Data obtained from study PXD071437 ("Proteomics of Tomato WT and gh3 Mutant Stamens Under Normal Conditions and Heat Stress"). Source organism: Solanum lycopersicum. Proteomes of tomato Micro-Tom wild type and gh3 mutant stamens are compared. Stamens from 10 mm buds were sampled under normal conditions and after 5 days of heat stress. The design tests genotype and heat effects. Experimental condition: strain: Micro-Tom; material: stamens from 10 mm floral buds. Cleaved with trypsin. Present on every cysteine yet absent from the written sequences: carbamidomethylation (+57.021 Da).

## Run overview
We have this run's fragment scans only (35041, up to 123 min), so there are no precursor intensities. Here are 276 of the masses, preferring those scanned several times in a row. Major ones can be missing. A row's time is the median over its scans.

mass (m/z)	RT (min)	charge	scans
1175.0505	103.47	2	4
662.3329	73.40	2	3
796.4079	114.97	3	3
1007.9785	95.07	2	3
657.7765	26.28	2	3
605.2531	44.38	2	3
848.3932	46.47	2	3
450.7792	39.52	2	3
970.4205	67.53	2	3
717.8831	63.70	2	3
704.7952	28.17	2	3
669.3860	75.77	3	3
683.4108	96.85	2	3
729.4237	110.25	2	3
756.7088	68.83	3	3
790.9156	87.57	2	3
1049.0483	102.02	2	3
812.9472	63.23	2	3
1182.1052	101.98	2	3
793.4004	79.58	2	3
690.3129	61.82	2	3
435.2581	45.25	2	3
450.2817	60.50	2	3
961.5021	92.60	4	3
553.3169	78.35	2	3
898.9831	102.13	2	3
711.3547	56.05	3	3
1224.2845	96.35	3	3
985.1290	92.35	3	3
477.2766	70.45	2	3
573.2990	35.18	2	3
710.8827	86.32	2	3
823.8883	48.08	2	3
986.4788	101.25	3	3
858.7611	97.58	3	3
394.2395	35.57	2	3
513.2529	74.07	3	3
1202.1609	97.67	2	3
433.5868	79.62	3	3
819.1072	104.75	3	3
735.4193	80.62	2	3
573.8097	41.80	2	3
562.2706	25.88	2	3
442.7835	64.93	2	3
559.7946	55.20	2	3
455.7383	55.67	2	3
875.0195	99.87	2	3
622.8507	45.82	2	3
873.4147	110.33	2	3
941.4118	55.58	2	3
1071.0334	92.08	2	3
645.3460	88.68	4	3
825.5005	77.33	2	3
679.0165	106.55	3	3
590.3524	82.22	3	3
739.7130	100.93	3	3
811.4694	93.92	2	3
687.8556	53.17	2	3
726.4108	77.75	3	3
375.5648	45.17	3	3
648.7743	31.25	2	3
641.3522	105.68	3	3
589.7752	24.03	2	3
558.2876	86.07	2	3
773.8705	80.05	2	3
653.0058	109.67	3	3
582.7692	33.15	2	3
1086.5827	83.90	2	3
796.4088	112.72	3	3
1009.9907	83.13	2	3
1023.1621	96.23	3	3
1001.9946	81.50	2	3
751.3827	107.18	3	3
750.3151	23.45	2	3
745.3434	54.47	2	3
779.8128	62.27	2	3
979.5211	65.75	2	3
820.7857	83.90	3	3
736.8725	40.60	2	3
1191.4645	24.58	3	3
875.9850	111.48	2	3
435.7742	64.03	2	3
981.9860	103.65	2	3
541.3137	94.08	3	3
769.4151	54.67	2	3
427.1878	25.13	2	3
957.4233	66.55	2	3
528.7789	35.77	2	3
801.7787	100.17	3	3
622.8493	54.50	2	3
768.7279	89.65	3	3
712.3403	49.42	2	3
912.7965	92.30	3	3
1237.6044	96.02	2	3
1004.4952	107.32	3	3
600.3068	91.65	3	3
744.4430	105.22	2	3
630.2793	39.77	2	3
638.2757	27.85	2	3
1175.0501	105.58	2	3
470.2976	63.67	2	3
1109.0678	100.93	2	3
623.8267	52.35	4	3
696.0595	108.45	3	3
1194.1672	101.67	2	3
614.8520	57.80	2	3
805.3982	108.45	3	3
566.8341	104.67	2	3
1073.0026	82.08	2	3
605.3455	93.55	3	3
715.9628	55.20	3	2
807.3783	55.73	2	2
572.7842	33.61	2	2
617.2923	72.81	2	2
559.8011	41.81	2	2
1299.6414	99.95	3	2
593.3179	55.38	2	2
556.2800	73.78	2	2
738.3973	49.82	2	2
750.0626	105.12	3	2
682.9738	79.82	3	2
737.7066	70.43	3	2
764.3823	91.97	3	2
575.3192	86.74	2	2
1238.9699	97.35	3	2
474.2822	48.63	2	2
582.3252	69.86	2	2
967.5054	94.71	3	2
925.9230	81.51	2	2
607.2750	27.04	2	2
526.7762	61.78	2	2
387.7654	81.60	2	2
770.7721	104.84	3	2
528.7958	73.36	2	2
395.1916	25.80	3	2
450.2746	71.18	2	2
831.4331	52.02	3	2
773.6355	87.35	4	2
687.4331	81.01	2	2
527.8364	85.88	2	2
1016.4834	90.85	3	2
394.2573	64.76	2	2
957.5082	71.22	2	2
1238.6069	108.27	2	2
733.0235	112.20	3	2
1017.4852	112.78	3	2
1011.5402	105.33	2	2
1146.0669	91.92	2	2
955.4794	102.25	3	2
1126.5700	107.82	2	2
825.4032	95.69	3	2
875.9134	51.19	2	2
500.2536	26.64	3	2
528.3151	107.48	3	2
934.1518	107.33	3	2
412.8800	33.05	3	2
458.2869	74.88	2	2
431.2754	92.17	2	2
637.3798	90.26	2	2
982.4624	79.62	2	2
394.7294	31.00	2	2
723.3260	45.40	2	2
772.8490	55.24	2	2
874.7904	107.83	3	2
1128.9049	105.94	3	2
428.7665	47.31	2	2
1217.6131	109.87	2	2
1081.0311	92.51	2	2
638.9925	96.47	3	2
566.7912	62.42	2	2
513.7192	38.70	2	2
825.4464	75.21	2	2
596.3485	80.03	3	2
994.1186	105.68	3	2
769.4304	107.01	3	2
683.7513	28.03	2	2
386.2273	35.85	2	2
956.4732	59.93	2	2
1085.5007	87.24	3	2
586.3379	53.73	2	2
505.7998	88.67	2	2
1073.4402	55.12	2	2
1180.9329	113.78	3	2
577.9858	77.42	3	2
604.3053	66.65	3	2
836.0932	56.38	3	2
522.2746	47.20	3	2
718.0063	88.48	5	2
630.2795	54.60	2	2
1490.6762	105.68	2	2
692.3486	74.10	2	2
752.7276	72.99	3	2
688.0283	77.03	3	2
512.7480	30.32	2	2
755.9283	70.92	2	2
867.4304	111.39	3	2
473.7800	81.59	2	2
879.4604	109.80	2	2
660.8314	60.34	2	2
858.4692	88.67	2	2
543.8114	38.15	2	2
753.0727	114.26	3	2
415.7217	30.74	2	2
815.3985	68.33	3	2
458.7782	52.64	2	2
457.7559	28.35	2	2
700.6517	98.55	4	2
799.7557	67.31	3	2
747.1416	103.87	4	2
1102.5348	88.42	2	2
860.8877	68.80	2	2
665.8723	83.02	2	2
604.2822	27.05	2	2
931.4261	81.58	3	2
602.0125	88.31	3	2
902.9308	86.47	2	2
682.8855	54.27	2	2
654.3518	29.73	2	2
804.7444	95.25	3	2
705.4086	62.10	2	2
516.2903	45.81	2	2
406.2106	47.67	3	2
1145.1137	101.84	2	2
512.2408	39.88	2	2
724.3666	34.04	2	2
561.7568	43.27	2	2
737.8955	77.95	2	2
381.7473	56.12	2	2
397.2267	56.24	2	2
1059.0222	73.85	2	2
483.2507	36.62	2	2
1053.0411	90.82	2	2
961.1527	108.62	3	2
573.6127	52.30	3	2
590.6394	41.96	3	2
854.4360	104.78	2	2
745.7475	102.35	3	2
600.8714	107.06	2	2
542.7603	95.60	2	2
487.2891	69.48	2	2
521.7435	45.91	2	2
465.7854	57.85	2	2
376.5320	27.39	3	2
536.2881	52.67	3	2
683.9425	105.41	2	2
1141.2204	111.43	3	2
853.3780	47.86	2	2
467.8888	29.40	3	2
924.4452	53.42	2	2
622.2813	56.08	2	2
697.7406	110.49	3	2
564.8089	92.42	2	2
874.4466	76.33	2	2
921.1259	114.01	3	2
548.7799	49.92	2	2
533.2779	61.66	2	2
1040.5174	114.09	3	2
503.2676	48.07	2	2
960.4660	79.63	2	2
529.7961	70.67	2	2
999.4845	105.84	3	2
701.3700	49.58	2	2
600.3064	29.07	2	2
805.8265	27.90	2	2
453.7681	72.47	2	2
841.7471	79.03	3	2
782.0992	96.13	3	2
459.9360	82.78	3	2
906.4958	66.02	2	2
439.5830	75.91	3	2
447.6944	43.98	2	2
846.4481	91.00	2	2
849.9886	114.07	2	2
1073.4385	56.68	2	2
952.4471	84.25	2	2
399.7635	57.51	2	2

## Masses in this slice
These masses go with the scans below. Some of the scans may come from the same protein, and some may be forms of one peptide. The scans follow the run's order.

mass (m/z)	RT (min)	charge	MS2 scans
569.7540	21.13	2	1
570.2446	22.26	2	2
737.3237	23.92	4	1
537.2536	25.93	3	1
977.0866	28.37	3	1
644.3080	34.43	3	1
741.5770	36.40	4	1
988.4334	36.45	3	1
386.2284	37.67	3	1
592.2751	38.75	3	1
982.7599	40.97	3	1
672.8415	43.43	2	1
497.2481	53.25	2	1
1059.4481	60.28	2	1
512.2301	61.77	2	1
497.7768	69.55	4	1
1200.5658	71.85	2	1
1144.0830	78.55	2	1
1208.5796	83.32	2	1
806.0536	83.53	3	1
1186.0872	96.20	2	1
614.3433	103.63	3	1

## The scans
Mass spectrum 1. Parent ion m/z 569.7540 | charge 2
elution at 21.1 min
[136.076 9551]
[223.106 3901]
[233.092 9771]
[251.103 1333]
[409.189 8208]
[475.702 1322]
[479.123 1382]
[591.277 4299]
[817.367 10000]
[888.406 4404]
Top candidate: YSAPENGESGK
Confidence: probable
Annotation:
817.367  y8
233.092  b2-H2O
136.076  immonium Y
409.189  y8 2+
888.406  y9
591.277  y6
223.106  a2
251.103  b2

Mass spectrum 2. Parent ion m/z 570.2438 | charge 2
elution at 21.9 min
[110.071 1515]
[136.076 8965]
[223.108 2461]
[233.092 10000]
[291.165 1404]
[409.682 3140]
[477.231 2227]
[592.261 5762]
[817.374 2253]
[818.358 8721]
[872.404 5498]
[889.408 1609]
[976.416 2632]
Relative to scan 1, the neutral mass is about 0.98 Da heavier. Moved by the same mass, divided by the ion's charge: that scan's y6 to 592.261, y8 to 818.358, y8 2+ to 409.682.
Top candidate: YSAPEN(deam)GESGK
Confidence: secure
Annotation:
233.092  b2-H2O
136.076  immonium Y
818.358  y8
592.261  y6
409.682  y8 2+
976.416  y10
223.108  a2
477.231  y5
291.165  y3

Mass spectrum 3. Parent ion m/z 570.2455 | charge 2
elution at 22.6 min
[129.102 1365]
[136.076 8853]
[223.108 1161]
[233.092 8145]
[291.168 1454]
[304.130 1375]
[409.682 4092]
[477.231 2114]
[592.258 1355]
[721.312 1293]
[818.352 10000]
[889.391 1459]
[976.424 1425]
The same precursor as scan 2. Recurring here: that scan's y3, y5, y6, y8, y8 2+ and y10.
Top candidate: YSAPEN(deam)GESGK
Confidence: secure
Annotation:
818.352  y8
136.076  immonium Y
233.092  b2-H2O
409.682  y8 2+
477.231  y5
889.391  y9
291.168  y3
976.424  y10
304.130  b3-H2O
129.102  y1-H2O
592.258  y6
223.108  a2

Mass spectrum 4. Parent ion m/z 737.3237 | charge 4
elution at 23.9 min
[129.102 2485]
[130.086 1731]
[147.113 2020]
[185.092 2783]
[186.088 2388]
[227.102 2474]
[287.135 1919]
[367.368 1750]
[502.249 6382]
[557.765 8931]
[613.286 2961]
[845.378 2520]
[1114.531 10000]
Top candidate: QTGQEDAGDNNKDSTAAEPEEKEPEEK
Confidence: uncertain
Annotation:
1114.531  y9
557.765  y9 2+
502.249  y4
613.286  y5-H2O
129.102  y1-H2O
227.102  EP internal
186.088  GQ internal
147.113  y1
287.135  b3
130.086  y1-NH3

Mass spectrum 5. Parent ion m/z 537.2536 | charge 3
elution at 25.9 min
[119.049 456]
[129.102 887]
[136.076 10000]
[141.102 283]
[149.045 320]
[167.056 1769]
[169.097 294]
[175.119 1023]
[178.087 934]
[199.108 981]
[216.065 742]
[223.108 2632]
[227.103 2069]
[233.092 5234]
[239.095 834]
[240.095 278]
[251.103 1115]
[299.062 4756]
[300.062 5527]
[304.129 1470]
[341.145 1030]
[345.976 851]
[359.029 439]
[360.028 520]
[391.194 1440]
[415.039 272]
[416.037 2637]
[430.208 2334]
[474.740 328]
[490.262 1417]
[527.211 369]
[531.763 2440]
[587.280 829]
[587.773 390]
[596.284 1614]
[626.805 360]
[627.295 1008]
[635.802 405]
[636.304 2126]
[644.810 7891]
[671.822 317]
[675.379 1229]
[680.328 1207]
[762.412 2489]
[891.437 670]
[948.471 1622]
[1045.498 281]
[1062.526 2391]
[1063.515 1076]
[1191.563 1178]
Compared with scan 1, this peptide measures about 471.25 Da heavier. Recurring here: that scan's b2. Shifted by that mass, divided by the ion's charge: that scan's y6 to 1062.526 (y10 here), y8 2+ to 644.810 (y12 2+ here).
Top candidate: YSAPENGESGKVSER
Confidence: secure
Annotation:
136.076  immonium Y
644.810  y12 2+
233.092  b2-H2O
223.108  a2
762.412  y7
531.763  y10 2+
1062.526  y10
430.208  y12 3+
227.103  PE internal
948.471  y9
596.284  y11 2+
304.129  b3-H2O
391.194  y3
490.262  y4
675.379  y6
680.328  y13 2+
1191.563  y11
251.103  b2
341.145  PEN internal
175.119  y1
199.108  PE-CO internal
587.280  y11-H2O 2+
635.802  y12-H2O 2+
587.773  y11-NH3 2+
527.211  PENGE internal
474.740  y9 2+
671.822  y13-NH3 2+
169.097  AP internal
141.102  AP-CO internal
1045.498  y10-NH3

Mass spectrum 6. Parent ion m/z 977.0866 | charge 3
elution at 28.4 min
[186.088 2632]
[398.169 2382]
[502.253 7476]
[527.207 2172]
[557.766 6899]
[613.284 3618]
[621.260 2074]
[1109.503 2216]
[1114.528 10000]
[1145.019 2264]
Top candidate: (pyro)-QTGQEDAGDNNKDSTAAEPEEKEPEEK
Confidence: uncertain
Annotation:
1114.528  y9
502.253  y4
557.766  y9 2+
613.284  y5-H2O
186.088  GQ internal
398.169  b4
527.207  b5
621.260  b12 2+

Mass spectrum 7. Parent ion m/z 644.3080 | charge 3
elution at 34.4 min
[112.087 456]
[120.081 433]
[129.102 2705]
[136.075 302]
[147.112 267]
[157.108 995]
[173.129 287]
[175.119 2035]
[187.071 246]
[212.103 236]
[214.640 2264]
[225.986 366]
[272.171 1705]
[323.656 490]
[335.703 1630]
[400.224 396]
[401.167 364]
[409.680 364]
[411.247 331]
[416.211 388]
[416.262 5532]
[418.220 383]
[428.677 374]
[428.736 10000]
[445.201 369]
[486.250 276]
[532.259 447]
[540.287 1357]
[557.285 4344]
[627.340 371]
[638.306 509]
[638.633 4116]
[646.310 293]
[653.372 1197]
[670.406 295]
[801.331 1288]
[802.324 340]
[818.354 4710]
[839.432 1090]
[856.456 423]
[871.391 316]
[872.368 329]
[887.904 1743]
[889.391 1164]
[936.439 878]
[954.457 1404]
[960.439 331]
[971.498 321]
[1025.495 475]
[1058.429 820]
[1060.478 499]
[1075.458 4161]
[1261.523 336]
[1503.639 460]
Top candidate: RGGFNNGDAADGEIERPR
Confidence: secure
Annotation:
428.736  y7 2+
818.354  b8
557.285  y10 2+
1075.458  b11
638.633  parent-NH3 3+
214.640  y3 2+
175.119  y1
887.904  y17 2+
272.171  y2
335.703  y5 2+
954.457  y8-NH3
540.287  y4-NH3
801.331  b8-NH3
653.372  y5-NH3
889.391  b9
839.432  y7-NH3
157.108  y1-H2O
1058.429  b11-NH3
638.306  parent-H2O 3+
323.656  b6 2+
1025.495  y9-NH3
1503.639  b15
112.087  immonium R-NH3
532.259  b5
120.081  immonium F
856.456  y7
400.224  y6 2+
418.220  b4
445.201  b9 2+
401.167  b8-NH3 2+
409.680  b8 2+
1261.523  b13
411.247  y3-NH3
960.439  b10
872.368  b9-NH3
971.498  y8
871.391  b9-H2O
670.406  y5
646.310  b6
486.250  y8 2+
187.071  DA internal

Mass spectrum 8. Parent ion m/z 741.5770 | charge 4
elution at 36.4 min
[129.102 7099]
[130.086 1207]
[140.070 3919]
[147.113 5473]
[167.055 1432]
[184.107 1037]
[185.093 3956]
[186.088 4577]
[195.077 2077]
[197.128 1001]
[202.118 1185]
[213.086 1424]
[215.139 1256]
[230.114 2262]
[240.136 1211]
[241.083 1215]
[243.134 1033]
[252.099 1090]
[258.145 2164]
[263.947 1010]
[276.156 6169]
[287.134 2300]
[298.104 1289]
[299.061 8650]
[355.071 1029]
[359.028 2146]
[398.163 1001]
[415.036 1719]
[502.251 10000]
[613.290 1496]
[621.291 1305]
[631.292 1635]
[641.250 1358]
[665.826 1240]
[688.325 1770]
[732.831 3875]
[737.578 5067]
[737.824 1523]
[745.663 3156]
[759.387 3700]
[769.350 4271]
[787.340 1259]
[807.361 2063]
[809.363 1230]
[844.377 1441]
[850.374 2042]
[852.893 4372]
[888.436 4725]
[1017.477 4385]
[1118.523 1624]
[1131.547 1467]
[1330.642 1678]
Top candidate: QTGQEDAGDDNKDSTAAELEEKEPEEK
Confidence: secure
Annotation:
502.251  y4
129.102  y1-H2O
276.156  y2
147.113  y1
888.436  y7
186.088  GQ internal
1017.477  y8
852.893  y15 2+
759.387  y6
287.134  b3
230.114  b2
258.145  y2-H2O
807.361  y22 3+
850.374  y23 3+
1330.642  y11
631.292  y5
613.290  y5-H2O
844.377  y15-NH3 2+
213.086  b2-NH3
641.250  b6-H2O
621.291  y10-H2O 2+
215.139  EL-CO internal
665.826  y11 2+
130.086  y1-NH3
202.118  a2
243.134  EL internal
398.163  b4-NH3

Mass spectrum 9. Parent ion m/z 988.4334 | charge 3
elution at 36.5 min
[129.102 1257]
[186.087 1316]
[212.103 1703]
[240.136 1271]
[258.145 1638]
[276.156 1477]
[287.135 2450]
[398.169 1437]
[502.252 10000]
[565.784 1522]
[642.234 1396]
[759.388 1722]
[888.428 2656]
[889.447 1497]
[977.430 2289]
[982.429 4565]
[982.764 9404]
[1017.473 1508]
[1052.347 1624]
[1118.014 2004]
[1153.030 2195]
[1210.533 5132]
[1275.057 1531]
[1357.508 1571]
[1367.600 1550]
The same neutral mass as scan 8, at another charge and at about the same time. Shared peaks include scan 8's b3, y2, y4, y6, y7 and y8.
Top candidate: QTGQEDAGDDNKDSTAAELEEKEPEEK
Confidence: probable
Annotation:
502.252  y4
982.764  parent-NH3 3+
1210.533  y22 2+
982.429  parent-H2O 3+
888.428  y7
287.135  b3
1153.030  y21 2+
759.388  y6
212.103  b2-H2O
258.145  y2-H2O
1357.508  b13-NH3
1367.600  y25 2+
1275.057  y23 2+
565.784  y9 2+
1017.473  y8
276.156  y2
398.169  b4-NH3
642.234  b6-NH3
186.087  GQ internal
129.102  y1-H2O

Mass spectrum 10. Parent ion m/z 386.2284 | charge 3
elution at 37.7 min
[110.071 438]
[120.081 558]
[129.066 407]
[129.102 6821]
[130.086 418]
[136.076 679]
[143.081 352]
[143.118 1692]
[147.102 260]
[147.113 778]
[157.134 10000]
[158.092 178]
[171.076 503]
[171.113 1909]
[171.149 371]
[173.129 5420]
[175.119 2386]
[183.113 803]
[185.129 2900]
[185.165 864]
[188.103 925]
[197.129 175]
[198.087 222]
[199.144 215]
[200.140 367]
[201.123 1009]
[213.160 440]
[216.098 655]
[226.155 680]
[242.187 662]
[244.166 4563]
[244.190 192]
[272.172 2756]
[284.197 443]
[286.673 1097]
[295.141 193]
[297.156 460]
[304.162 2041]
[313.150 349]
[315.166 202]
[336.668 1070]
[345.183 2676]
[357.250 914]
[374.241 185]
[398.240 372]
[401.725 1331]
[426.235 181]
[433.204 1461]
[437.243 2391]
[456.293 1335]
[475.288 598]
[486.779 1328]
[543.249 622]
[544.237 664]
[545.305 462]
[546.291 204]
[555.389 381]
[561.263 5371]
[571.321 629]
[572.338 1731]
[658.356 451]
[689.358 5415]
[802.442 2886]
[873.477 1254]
Top candidate: ALVALKQEER
Confidence: secure
Annotation:
157.134  a2
689.358  y5
561.263  y4
185.129  b2
802.442  y6
345.183  y5 2+
437.243  y7 2+
175.119  y1
304.162  y2
171.113  VA internal
143.118  VA-CO internal
433.204  y3
401.725  y6 2+
486.779  y8 2+
873.477  y7
336.668  y5-NH3 2+
185.165  LV-CO internal
544.237  y4-NH3
242.187  LK internal
543.249  y4-H2O
284.197  b3
213.160  LV internal
158.092  y1-NH3

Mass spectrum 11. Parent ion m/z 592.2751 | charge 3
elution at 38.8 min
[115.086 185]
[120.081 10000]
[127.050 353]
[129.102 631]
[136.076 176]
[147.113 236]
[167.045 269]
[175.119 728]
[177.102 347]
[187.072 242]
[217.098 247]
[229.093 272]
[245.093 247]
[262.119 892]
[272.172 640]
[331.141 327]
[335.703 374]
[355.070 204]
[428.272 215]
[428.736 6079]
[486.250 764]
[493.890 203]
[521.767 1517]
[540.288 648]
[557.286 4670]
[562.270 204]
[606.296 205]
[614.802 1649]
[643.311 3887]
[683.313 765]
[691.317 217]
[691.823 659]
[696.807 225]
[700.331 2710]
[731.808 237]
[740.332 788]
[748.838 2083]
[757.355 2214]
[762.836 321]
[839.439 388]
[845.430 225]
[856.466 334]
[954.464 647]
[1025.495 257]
Against scan 7, this peptide measures about 156.10 Da lighter. Recurring here: that scan's y1, y2, y5 2+, y7, y7 2+, y8 2+ and y10 2+. Shifted by that mass: scan 7's b4 to 262.119 (b3 here).
Top candidate: GGFNNGDAADGEIERPR
Confidence: secure
Annotation:
120.081  immonium F
428.736  y7 2+
557.286  y10 2+
643.311  y12 2+
700.331  y13 2+
757.355  y14 2+
748.838  y14-NH3 2+
614.802  y11 2+
521.767  y9 2+
262.119  b3
486.250  y8 2+
175.119  y1
691.823  y13-NH3 2+
540.288  y4-NH3
954.464  y8-NH3
272.172  y2
839.439  y7-NH3
335.703  y5 2+
856.466  y7
229.093  NN internal
1025.495  y9-NH3
187.072  DA internal
428.272  y3

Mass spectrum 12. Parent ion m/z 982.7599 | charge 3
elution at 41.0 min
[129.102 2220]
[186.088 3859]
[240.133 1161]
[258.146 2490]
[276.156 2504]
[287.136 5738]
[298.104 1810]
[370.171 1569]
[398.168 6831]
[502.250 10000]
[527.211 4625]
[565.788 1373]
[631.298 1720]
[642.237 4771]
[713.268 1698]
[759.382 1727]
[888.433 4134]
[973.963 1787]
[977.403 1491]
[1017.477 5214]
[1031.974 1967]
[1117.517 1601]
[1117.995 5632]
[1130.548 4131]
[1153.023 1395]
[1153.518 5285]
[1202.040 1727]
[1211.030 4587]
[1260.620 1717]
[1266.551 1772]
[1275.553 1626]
Against scan 9, the neutral mass is about 17.02 Da lighter. The peaks in common include that scan's y2, y4, y6, y7, y8, y9 2+ and y21 2+.
Top candidate: (pyro)-QTGQEDAGDDNKDSTAAELEEKEPEEK
Confidence: probable
Annotation:
502.250  y4
398.168  b4
287.136  TGQ internal
1017.477  y8
642.237  b6
527.211  b5
888.433  y7
1130.548  y9
186.088  GQ internal
276.156  y2
258.146  y2-H2O
129.102  y1-H2O
973.963  y17 2+
1266.551  y23-NH3 2+
759.382  y6
1202.040  y22-NH3 2+
631.298  y5
713.268  b7
1117.517  y20 2+
370.171  a4
1153.023  y21 2+
565.788  y9 2+

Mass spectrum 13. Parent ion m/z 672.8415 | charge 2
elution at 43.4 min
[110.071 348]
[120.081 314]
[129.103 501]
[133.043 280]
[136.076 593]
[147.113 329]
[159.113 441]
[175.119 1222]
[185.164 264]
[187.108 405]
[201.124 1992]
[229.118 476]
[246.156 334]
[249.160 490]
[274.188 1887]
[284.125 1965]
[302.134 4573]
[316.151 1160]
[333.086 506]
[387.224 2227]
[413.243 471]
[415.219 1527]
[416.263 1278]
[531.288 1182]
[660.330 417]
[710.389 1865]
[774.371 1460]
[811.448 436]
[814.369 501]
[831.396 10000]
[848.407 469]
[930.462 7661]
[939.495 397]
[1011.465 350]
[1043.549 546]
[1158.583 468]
Top candidate: VSDIVGNEDAVAR
Confidence: secure
Annotation:
831.396  y8
930.462  y9
302.134  b3
387.224  a4
201.124  DI-CO internal
284.125  b3-H2O
415.219  b4
774.371  y7
416.263  y4
175.119  y1
531.288  y5
316.151  SDI internal
1043.549  y10
814.369  y8-NH3
229.118  DI internal
1158.583  y11
159.113  a2
660.330  y6
187.108  b2
246.156  y2

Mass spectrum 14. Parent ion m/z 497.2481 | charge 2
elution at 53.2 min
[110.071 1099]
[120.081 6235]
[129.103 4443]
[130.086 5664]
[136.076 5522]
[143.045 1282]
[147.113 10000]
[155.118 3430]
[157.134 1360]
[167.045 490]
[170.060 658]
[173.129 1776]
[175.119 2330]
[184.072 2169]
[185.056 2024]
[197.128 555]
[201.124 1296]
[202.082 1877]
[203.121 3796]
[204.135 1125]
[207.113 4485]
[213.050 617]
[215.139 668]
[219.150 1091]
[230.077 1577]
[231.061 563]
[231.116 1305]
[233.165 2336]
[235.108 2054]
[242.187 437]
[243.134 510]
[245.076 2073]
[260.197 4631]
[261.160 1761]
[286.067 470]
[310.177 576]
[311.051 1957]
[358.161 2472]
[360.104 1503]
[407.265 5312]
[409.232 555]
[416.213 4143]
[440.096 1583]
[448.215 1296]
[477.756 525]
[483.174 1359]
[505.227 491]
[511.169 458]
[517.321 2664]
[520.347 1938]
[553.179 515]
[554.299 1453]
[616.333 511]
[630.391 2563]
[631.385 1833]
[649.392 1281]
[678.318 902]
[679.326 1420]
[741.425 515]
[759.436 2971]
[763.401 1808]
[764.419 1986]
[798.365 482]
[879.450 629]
Top candidate: NDDEIFIK
Confidence: secure
Annotation:
147.113  y1
120.081  immonium F
130.086  y1-NH3
407.265  y3
260.197  y2
129.103  y1-H2O
358.161  DEI internal
764.419  y6
520.347  y4
202.082  a2
631.385  y5-H2O
230.077  b2
360.104  DDE internal
649.392  y5
879.450  y7
213.050  b2-NH3
505.227  DEIF internal
242.187  y2-H2O

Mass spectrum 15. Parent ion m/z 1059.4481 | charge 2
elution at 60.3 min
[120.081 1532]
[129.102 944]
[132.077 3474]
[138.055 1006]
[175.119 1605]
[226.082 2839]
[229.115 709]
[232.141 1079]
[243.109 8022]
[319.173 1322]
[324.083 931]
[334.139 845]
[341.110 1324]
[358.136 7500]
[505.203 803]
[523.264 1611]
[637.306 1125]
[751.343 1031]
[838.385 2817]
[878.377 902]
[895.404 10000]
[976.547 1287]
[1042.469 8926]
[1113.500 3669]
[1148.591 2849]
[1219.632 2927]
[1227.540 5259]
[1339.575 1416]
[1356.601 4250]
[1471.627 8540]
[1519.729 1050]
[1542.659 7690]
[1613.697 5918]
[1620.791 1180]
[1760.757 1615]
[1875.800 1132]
Top candidate: NQDFAADENAFGSNNGFSGR
Confidence: secure
Annotation:
895.404  y9
1042.469  y10
1471.627  y14
243.109  b2
1542.659  y15
358.136  b3
1613.697  y16
1227.540  y12
1356.601  y13
1113.500  y11
226.082  b2-NH3
838.385  y8
1760.757  y17
523.264  y5
175.119  y1
120.081  immonium F
1339.575  y13-NH3
341.110  b3-NH3
319.173  y3
1875.800  y18
637.306  y6
232.141  y2
751.343  y7
878.377  y9-NH3
334.139  DFA internal
505.203  b4

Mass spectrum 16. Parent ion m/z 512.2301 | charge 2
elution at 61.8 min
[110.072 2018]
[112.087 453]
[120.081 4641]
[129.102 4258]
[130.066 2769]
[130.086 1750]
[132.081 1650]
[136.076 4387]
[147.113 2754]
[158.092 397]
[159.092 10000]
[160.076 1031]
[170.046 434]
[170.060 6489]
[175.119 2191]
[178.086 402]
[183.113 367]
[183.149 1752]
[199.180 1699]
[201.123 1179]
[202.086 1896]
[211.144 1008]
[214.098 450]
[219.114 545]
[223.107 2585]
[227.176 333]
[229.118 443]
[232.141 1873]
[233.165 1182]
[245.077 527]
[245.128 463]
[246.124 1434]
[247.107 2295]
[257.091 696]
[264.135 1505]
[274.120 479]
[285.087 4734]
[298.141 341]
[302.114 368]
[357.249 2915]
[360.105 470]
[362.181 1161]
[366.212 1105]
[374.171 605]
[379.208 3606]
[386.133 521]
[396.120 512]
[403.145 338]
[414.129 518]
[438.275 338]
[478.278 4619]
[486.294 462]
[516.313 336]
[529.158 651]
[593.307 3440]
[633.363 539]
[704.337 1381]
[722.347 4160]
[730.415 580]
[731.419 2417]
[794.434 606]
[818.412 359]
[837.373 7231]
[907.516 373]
Top candidate: none found

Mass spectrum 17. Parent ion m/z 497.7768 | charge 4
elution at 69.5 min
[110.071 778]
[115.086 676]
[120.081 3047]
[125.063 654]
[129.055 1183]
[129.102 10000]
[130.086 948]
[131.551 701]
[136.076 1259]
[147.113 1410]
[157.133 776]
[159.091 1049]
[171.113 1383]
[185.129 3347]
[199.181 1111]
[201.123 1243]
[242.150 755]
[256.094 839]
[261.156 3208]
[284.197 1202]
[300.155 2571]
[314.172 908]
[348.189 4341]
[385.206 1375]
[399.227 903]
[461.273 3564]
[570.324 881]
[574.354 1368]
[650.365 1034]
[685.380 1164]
Top candidate: KVNLDKELQSMQLLSNK
Confidence: probable
Annotation:
129.102  y1-H2O
348.189  y3
461.273  y4
261.156  y2
147.113  y1
574.354  y5
685.380  y6-NH3
130.086  y1-NH3
570.324  b5

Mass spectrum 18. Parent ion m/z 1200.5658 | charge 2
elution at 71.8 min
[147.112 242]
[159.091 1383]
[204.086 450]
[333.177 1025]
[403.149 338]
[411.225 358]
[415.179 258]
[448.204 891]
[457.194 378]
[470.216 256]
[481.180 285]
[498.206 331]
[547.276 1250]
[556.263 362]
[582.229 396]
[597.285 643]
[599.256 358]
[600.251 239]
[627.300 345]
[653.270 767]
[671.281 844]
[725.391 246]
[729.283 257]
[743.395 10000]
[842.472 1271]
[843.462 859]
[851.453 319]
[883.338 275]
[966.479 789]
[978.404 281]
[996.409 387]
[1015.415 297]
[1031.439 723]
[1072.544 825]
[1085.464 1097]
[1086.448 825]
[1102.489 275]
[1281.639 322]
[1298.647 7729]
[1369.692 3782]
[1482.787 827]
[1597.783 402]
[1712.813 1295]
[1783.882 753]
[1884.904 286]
Top candidate: GNWGTTADDIAPETEVPVVDGEK
Confidence: secure
Annotation:
743.395  y7
1298.647  y12
1369.692  y13
159.091  immonium W
1712.813  y16
842.472  y8
547.276  y5
1085.464  b11-NH3
333.177  y3
448.204  y4
671.281  b7-NH3
1482.787  y14
1072.544  y10
1783.882  y17
1031.439  b10
597.285  PVVDGE internal
1597.783  y15
457.194  PETE internal
556.263  PETEV internal
411.225  IAPE internal
599.256  b6-H2O
403.149  TADD internal
498.206  b5-H2O
1281.639  y12-NH3
1884.904  y18
1102.489  b11
415.179  b4
725.391  y7-H2O
147.112  y1
600.251  b6-NH3

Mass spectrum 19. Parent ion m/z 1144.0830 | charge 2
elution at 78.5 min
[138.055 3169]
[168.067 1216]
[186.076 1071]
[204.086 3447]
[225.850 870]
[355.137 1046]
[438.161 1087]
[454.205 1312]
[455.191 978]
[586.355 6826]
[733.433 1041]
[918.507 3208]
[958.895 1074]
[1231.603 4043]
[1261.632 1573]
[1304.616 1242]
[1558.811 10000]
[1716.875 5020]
Top candidate: VGNNSVSAPSIEDVGQFPSLAAK
Confidence: probable
Annotation:
1558.811  y15
586.355  y6
1716.875  y17
918.507  y9
1261.632  y12
454.205  b5-H2O
733.433  y7
455.191  b5-NH3

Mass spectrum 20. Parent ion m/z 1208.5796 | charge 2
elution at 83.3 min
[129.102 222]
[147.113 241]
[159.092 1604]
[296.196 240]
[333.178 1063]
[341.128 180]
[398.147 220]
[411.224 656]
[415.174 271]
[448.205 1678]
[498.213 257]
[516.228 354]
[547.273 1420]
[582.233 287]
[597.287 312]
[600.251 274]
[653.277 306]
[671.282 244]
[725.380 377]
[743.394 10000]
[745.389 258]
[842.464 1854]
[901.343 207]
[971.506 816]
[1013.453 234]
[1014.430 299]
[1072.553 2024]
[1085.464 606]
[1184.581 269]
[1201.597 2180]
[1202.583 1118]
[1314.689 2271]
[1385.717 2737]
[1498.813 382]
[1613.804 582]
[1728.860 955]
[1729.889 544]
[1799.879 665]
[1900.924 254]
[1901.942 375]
Top candidate: GNWGTTADDIALETEVPVVDGEK
Confidence: secure
Annotation:
743.394  y7
1385.717  y13
1314.689  y12
1201.597  y11
1072.553  y10
842.464  y8
448.205  y4
159.092  immonium W
547.273  y5
333.178  y3
1728.860  y16
971.506  y9
1799.879  y17
411.224  PVVD internal
1085.464  b11-NH3
1498.813  y14
725.380  y7-H2O
597.287  PVVDGE internal
415.174  b4
1184.581  y11-NH3
498.213  b5-H2O
671.282  b7-NH3
147.113  y1
296.196  VPV internal
129.102  y1-H2O
398.147  b4-NH3
901.343  b9-NH3
341.128  b3-NH3

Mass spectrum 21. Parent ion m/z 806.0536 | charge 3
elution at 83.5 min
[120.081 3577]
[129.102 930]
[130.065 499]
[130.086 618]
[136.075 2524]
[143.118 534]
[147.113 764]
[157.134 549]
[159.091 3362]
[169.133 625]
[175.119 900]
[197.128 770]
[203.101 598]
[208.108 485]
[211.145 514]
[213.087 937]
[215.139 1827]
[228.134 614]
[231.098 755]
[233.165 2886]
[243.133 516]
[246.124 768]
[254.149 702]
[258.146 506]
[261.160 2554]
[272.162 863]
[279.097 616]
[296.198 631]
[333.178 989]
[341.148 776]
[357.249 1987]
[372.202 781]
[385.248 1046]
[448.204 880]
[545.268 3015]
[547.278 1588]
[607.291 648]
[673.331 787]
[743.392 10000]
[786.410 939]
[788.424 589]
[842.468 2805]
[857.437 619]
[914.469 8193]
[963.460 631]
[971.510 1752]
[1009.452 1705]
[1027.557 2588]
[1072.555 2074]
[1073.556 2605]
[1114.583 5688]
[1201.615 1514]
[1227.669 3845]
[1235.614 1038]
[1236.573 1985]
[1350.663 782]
Same neutral mass as scan 20, in a different charge state and at about the same time. Shared peaks include that scan's y3, y4, y5, y7, y8, y9, y10 and y11.
Top candidate: GNWGTTADDIALETEVPVVDGEK
Confidence: probable
Annotation:
743.392  y7
159.091  immonium W
842.468  y8
1073.556  y10 isotope
1072.555  y10
971.510  y9
547.278  y5
1201.615  y11
333.178  y3
129.102  y1-H2O
448.204  y4
372.202  y7 2+
147.113  y1
296.198  VPV internal
130.086  y1-NH3
258.146  y2-H2O
Looks chimeric with: LTGILSLGALQPGESR [z=2] - y1 175.119, b2 215.139, b3 272.162, b4 385.248, y5 545.268, y6 673.331, y7 786.410, y9 914.469, y10 1027.557, y11 1114.583, y12 1227.669

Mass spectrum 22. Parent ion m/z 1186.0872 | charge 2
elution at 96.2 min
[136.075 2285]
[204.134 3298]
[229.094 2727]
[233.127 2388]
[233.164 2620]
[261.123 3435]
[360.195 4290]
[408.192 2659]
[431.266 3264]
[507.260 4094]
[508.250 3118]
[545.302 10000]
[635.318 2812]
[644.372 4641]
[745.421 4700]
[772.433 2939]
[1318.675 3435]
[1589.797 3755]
Top candidate: VPYFQFSENNWTLTVNNIGK
Confidence: probable
Annotation:
545.302  y5
745.421  y7
644.372  y6
360.195  b3
507.260  b4
1589.797  y14
261.123  PY internal
204.134  y2
431.266  y4
635.318  b5
229.094  NN internal
408.192  PYF internal
233.127  PY-CO internal
136.075  immonium Y

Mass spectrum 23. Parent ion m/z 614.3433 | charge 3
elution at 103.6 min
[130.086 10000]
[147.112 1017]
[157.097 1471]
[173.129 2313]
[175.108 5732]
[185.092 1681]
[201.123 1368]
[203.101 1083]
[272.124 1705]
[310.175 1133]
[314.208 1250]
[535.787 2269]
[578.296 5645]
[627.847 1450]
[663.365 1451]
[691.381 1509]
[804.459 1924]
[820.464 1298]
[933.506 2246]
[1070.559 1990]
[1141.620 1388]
Top candidate: TTSILALAHELLGPNYK
Confidence: secure
Annotation:
130.086  y1-NH3
175.108  a2
578.296  y5
173.129  SI-CO internal
535.787  y9 2+
933.506  y8
1070.559  y9
804.459  y7
272.124  b3-H2O
185.092  b2-H2O
691.381  y6
663.365  y12 2+
627.847  y11 2+
1141.620  y10
201.123  SI internal
314.208  SIL internal
310.175  y2
203.101  b2
147.112  y1

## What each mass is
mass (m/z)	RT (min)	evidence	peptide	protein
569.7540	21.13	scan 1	YSAPENGESGK	Hyaluronan/mRNA-binding protein domain-containing protein (A0A3Q7HKI8)
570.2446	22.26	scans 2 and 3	YSAPEN(deam)GESGK	Hyaluronan/mRNA-binding protein domain-containing protein (A0A3Q7HKI8)
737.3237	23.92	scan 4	QTGQEDAGDNNKDSTAAEPEEKEPEEK (uncertain)	Hyaluronan/mRNA-binding protein domain-containing protein (A0A3Q7HKI8), if the peptide is right
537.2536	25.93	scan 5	YSAPENGESGKVSER	Hyaluronan/mRNA-binding protein domain-containing protein (A0A3Q7HKI8)
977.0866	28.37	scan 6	(pyro)-QTGQEDAGDNNKDSTAAEPEEKEPEEK (uncertain)	Hyaluronan/mRNA-binding protein domain-containing protein (A0A3Q7HKI8), if the peptide is right
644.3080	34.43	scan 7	RGGFNNGDAADGEIERPR	Hyaluronan/mRNA-binding protein domain-containing protein (A0A3Q7HKI8)
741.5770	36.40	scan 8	QTGQEDAGDDNKDSTAAELEEKEPEEK	a variant or close relative of Hyaluronan/mRNA-binding protein domain-containing protein (A0A3Q7HKI8)
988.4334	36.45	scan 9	QTGQEDAGDDNKDSTAAELEEKEPEEK	a variant or close relative of Hyaluronan/mRNA-binding protein domain-containing protein (A0A3Q7HKI8)
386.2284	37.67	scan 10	ALVALKQEER	Hyaluronan/mRNA-binding protein domain-containing protein (A0A3Q7HKI8)
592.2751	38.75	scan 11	GGFNNGDAADGEIERPR	Hyaluronan/mRNA-binding protein domain-containing protein (A0A3Q7HKI8)
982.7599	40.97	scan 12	(pyro)-QTGQEDAGDDNKDSTAAELEEKEPEEK	a variant or close relative of Hyaluronan/mRNA-binding protein domain-containing protein (A0A3Q7HKI8)
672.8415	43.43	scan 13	VSDIVGNEDAVAR	AAA+ ATPase domain-containing protein (A0A3Q7HVT6)
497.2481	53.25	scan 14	NDDEIFIK	Hyaluronan/mRNA-binding protein domain-containing protein (A0A3Q7HKI8)
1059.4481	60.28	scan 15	NQDFAADENAFGSNNGFSGR	Hyaluronan/mRNA-binding protein domain-containing protein (A0A3Q7HKI8)
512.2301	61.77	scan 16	unknown	-
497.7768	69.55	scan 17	KVNLDKELQSMQLLSNK	Hyaluronan/mRNA-binding protein domain-containing protein (A0A3Q7HKI8)
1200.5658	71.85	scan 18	GNWGTTADDIAPETEVPVVDGEK	Hyaluronan/mRNA-binding protein domain-containing protein (A0A3Q7HKI8)
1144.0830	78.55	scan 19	VGNNSVSAPSIEDVGQFPSLAAK	Hyaluronan/mRNA-binding protein domain-containing protein (A0A3Q7HKI8)
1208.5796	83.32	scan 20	GNWGTTADDIALETEVPVVDGEK	a variant or close relative of Hyaluronan/mRNA-binding protein domain-containing protein (A0A3Q7HKI8)
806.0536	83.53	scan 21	GNWGTTADDIALETEVPVVDGEK	a variant or close relative of Hyaluronan/mRNA-binding protein domain-containing protein (A0A3Q7HKI8)
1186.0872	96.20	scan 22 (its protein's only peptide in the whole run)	VPYFQFSENNWTLTVNNIGK	Outer envelope pore protein 21B, chloroplastic (A0A3Q7H437) (rests on one peptide)
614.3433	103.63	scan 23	TTSILALAHELLGPNYK	AAA+ ATPase domain-containing protein (A0A3Q7HVT6)

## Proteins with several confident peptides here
- Scans 1, 2, 3, 5, 7, 8, 9, 10, 11, 12, 14, 15, 17, 18, 19, 20 and 21: 12 peptides of Hyaluronan/mRNA-binding protein domain-containing protein (A0A3Q7HKI8) or of its close relatives. Scans 4 and 6 may belong here too.
- Scans 13 and 23: 2 peptides of AAA+ ATPase domain-containing protein (A0A3Q7HVT6). These scans cover residues 24-36 and 60-76 of its 341 residues.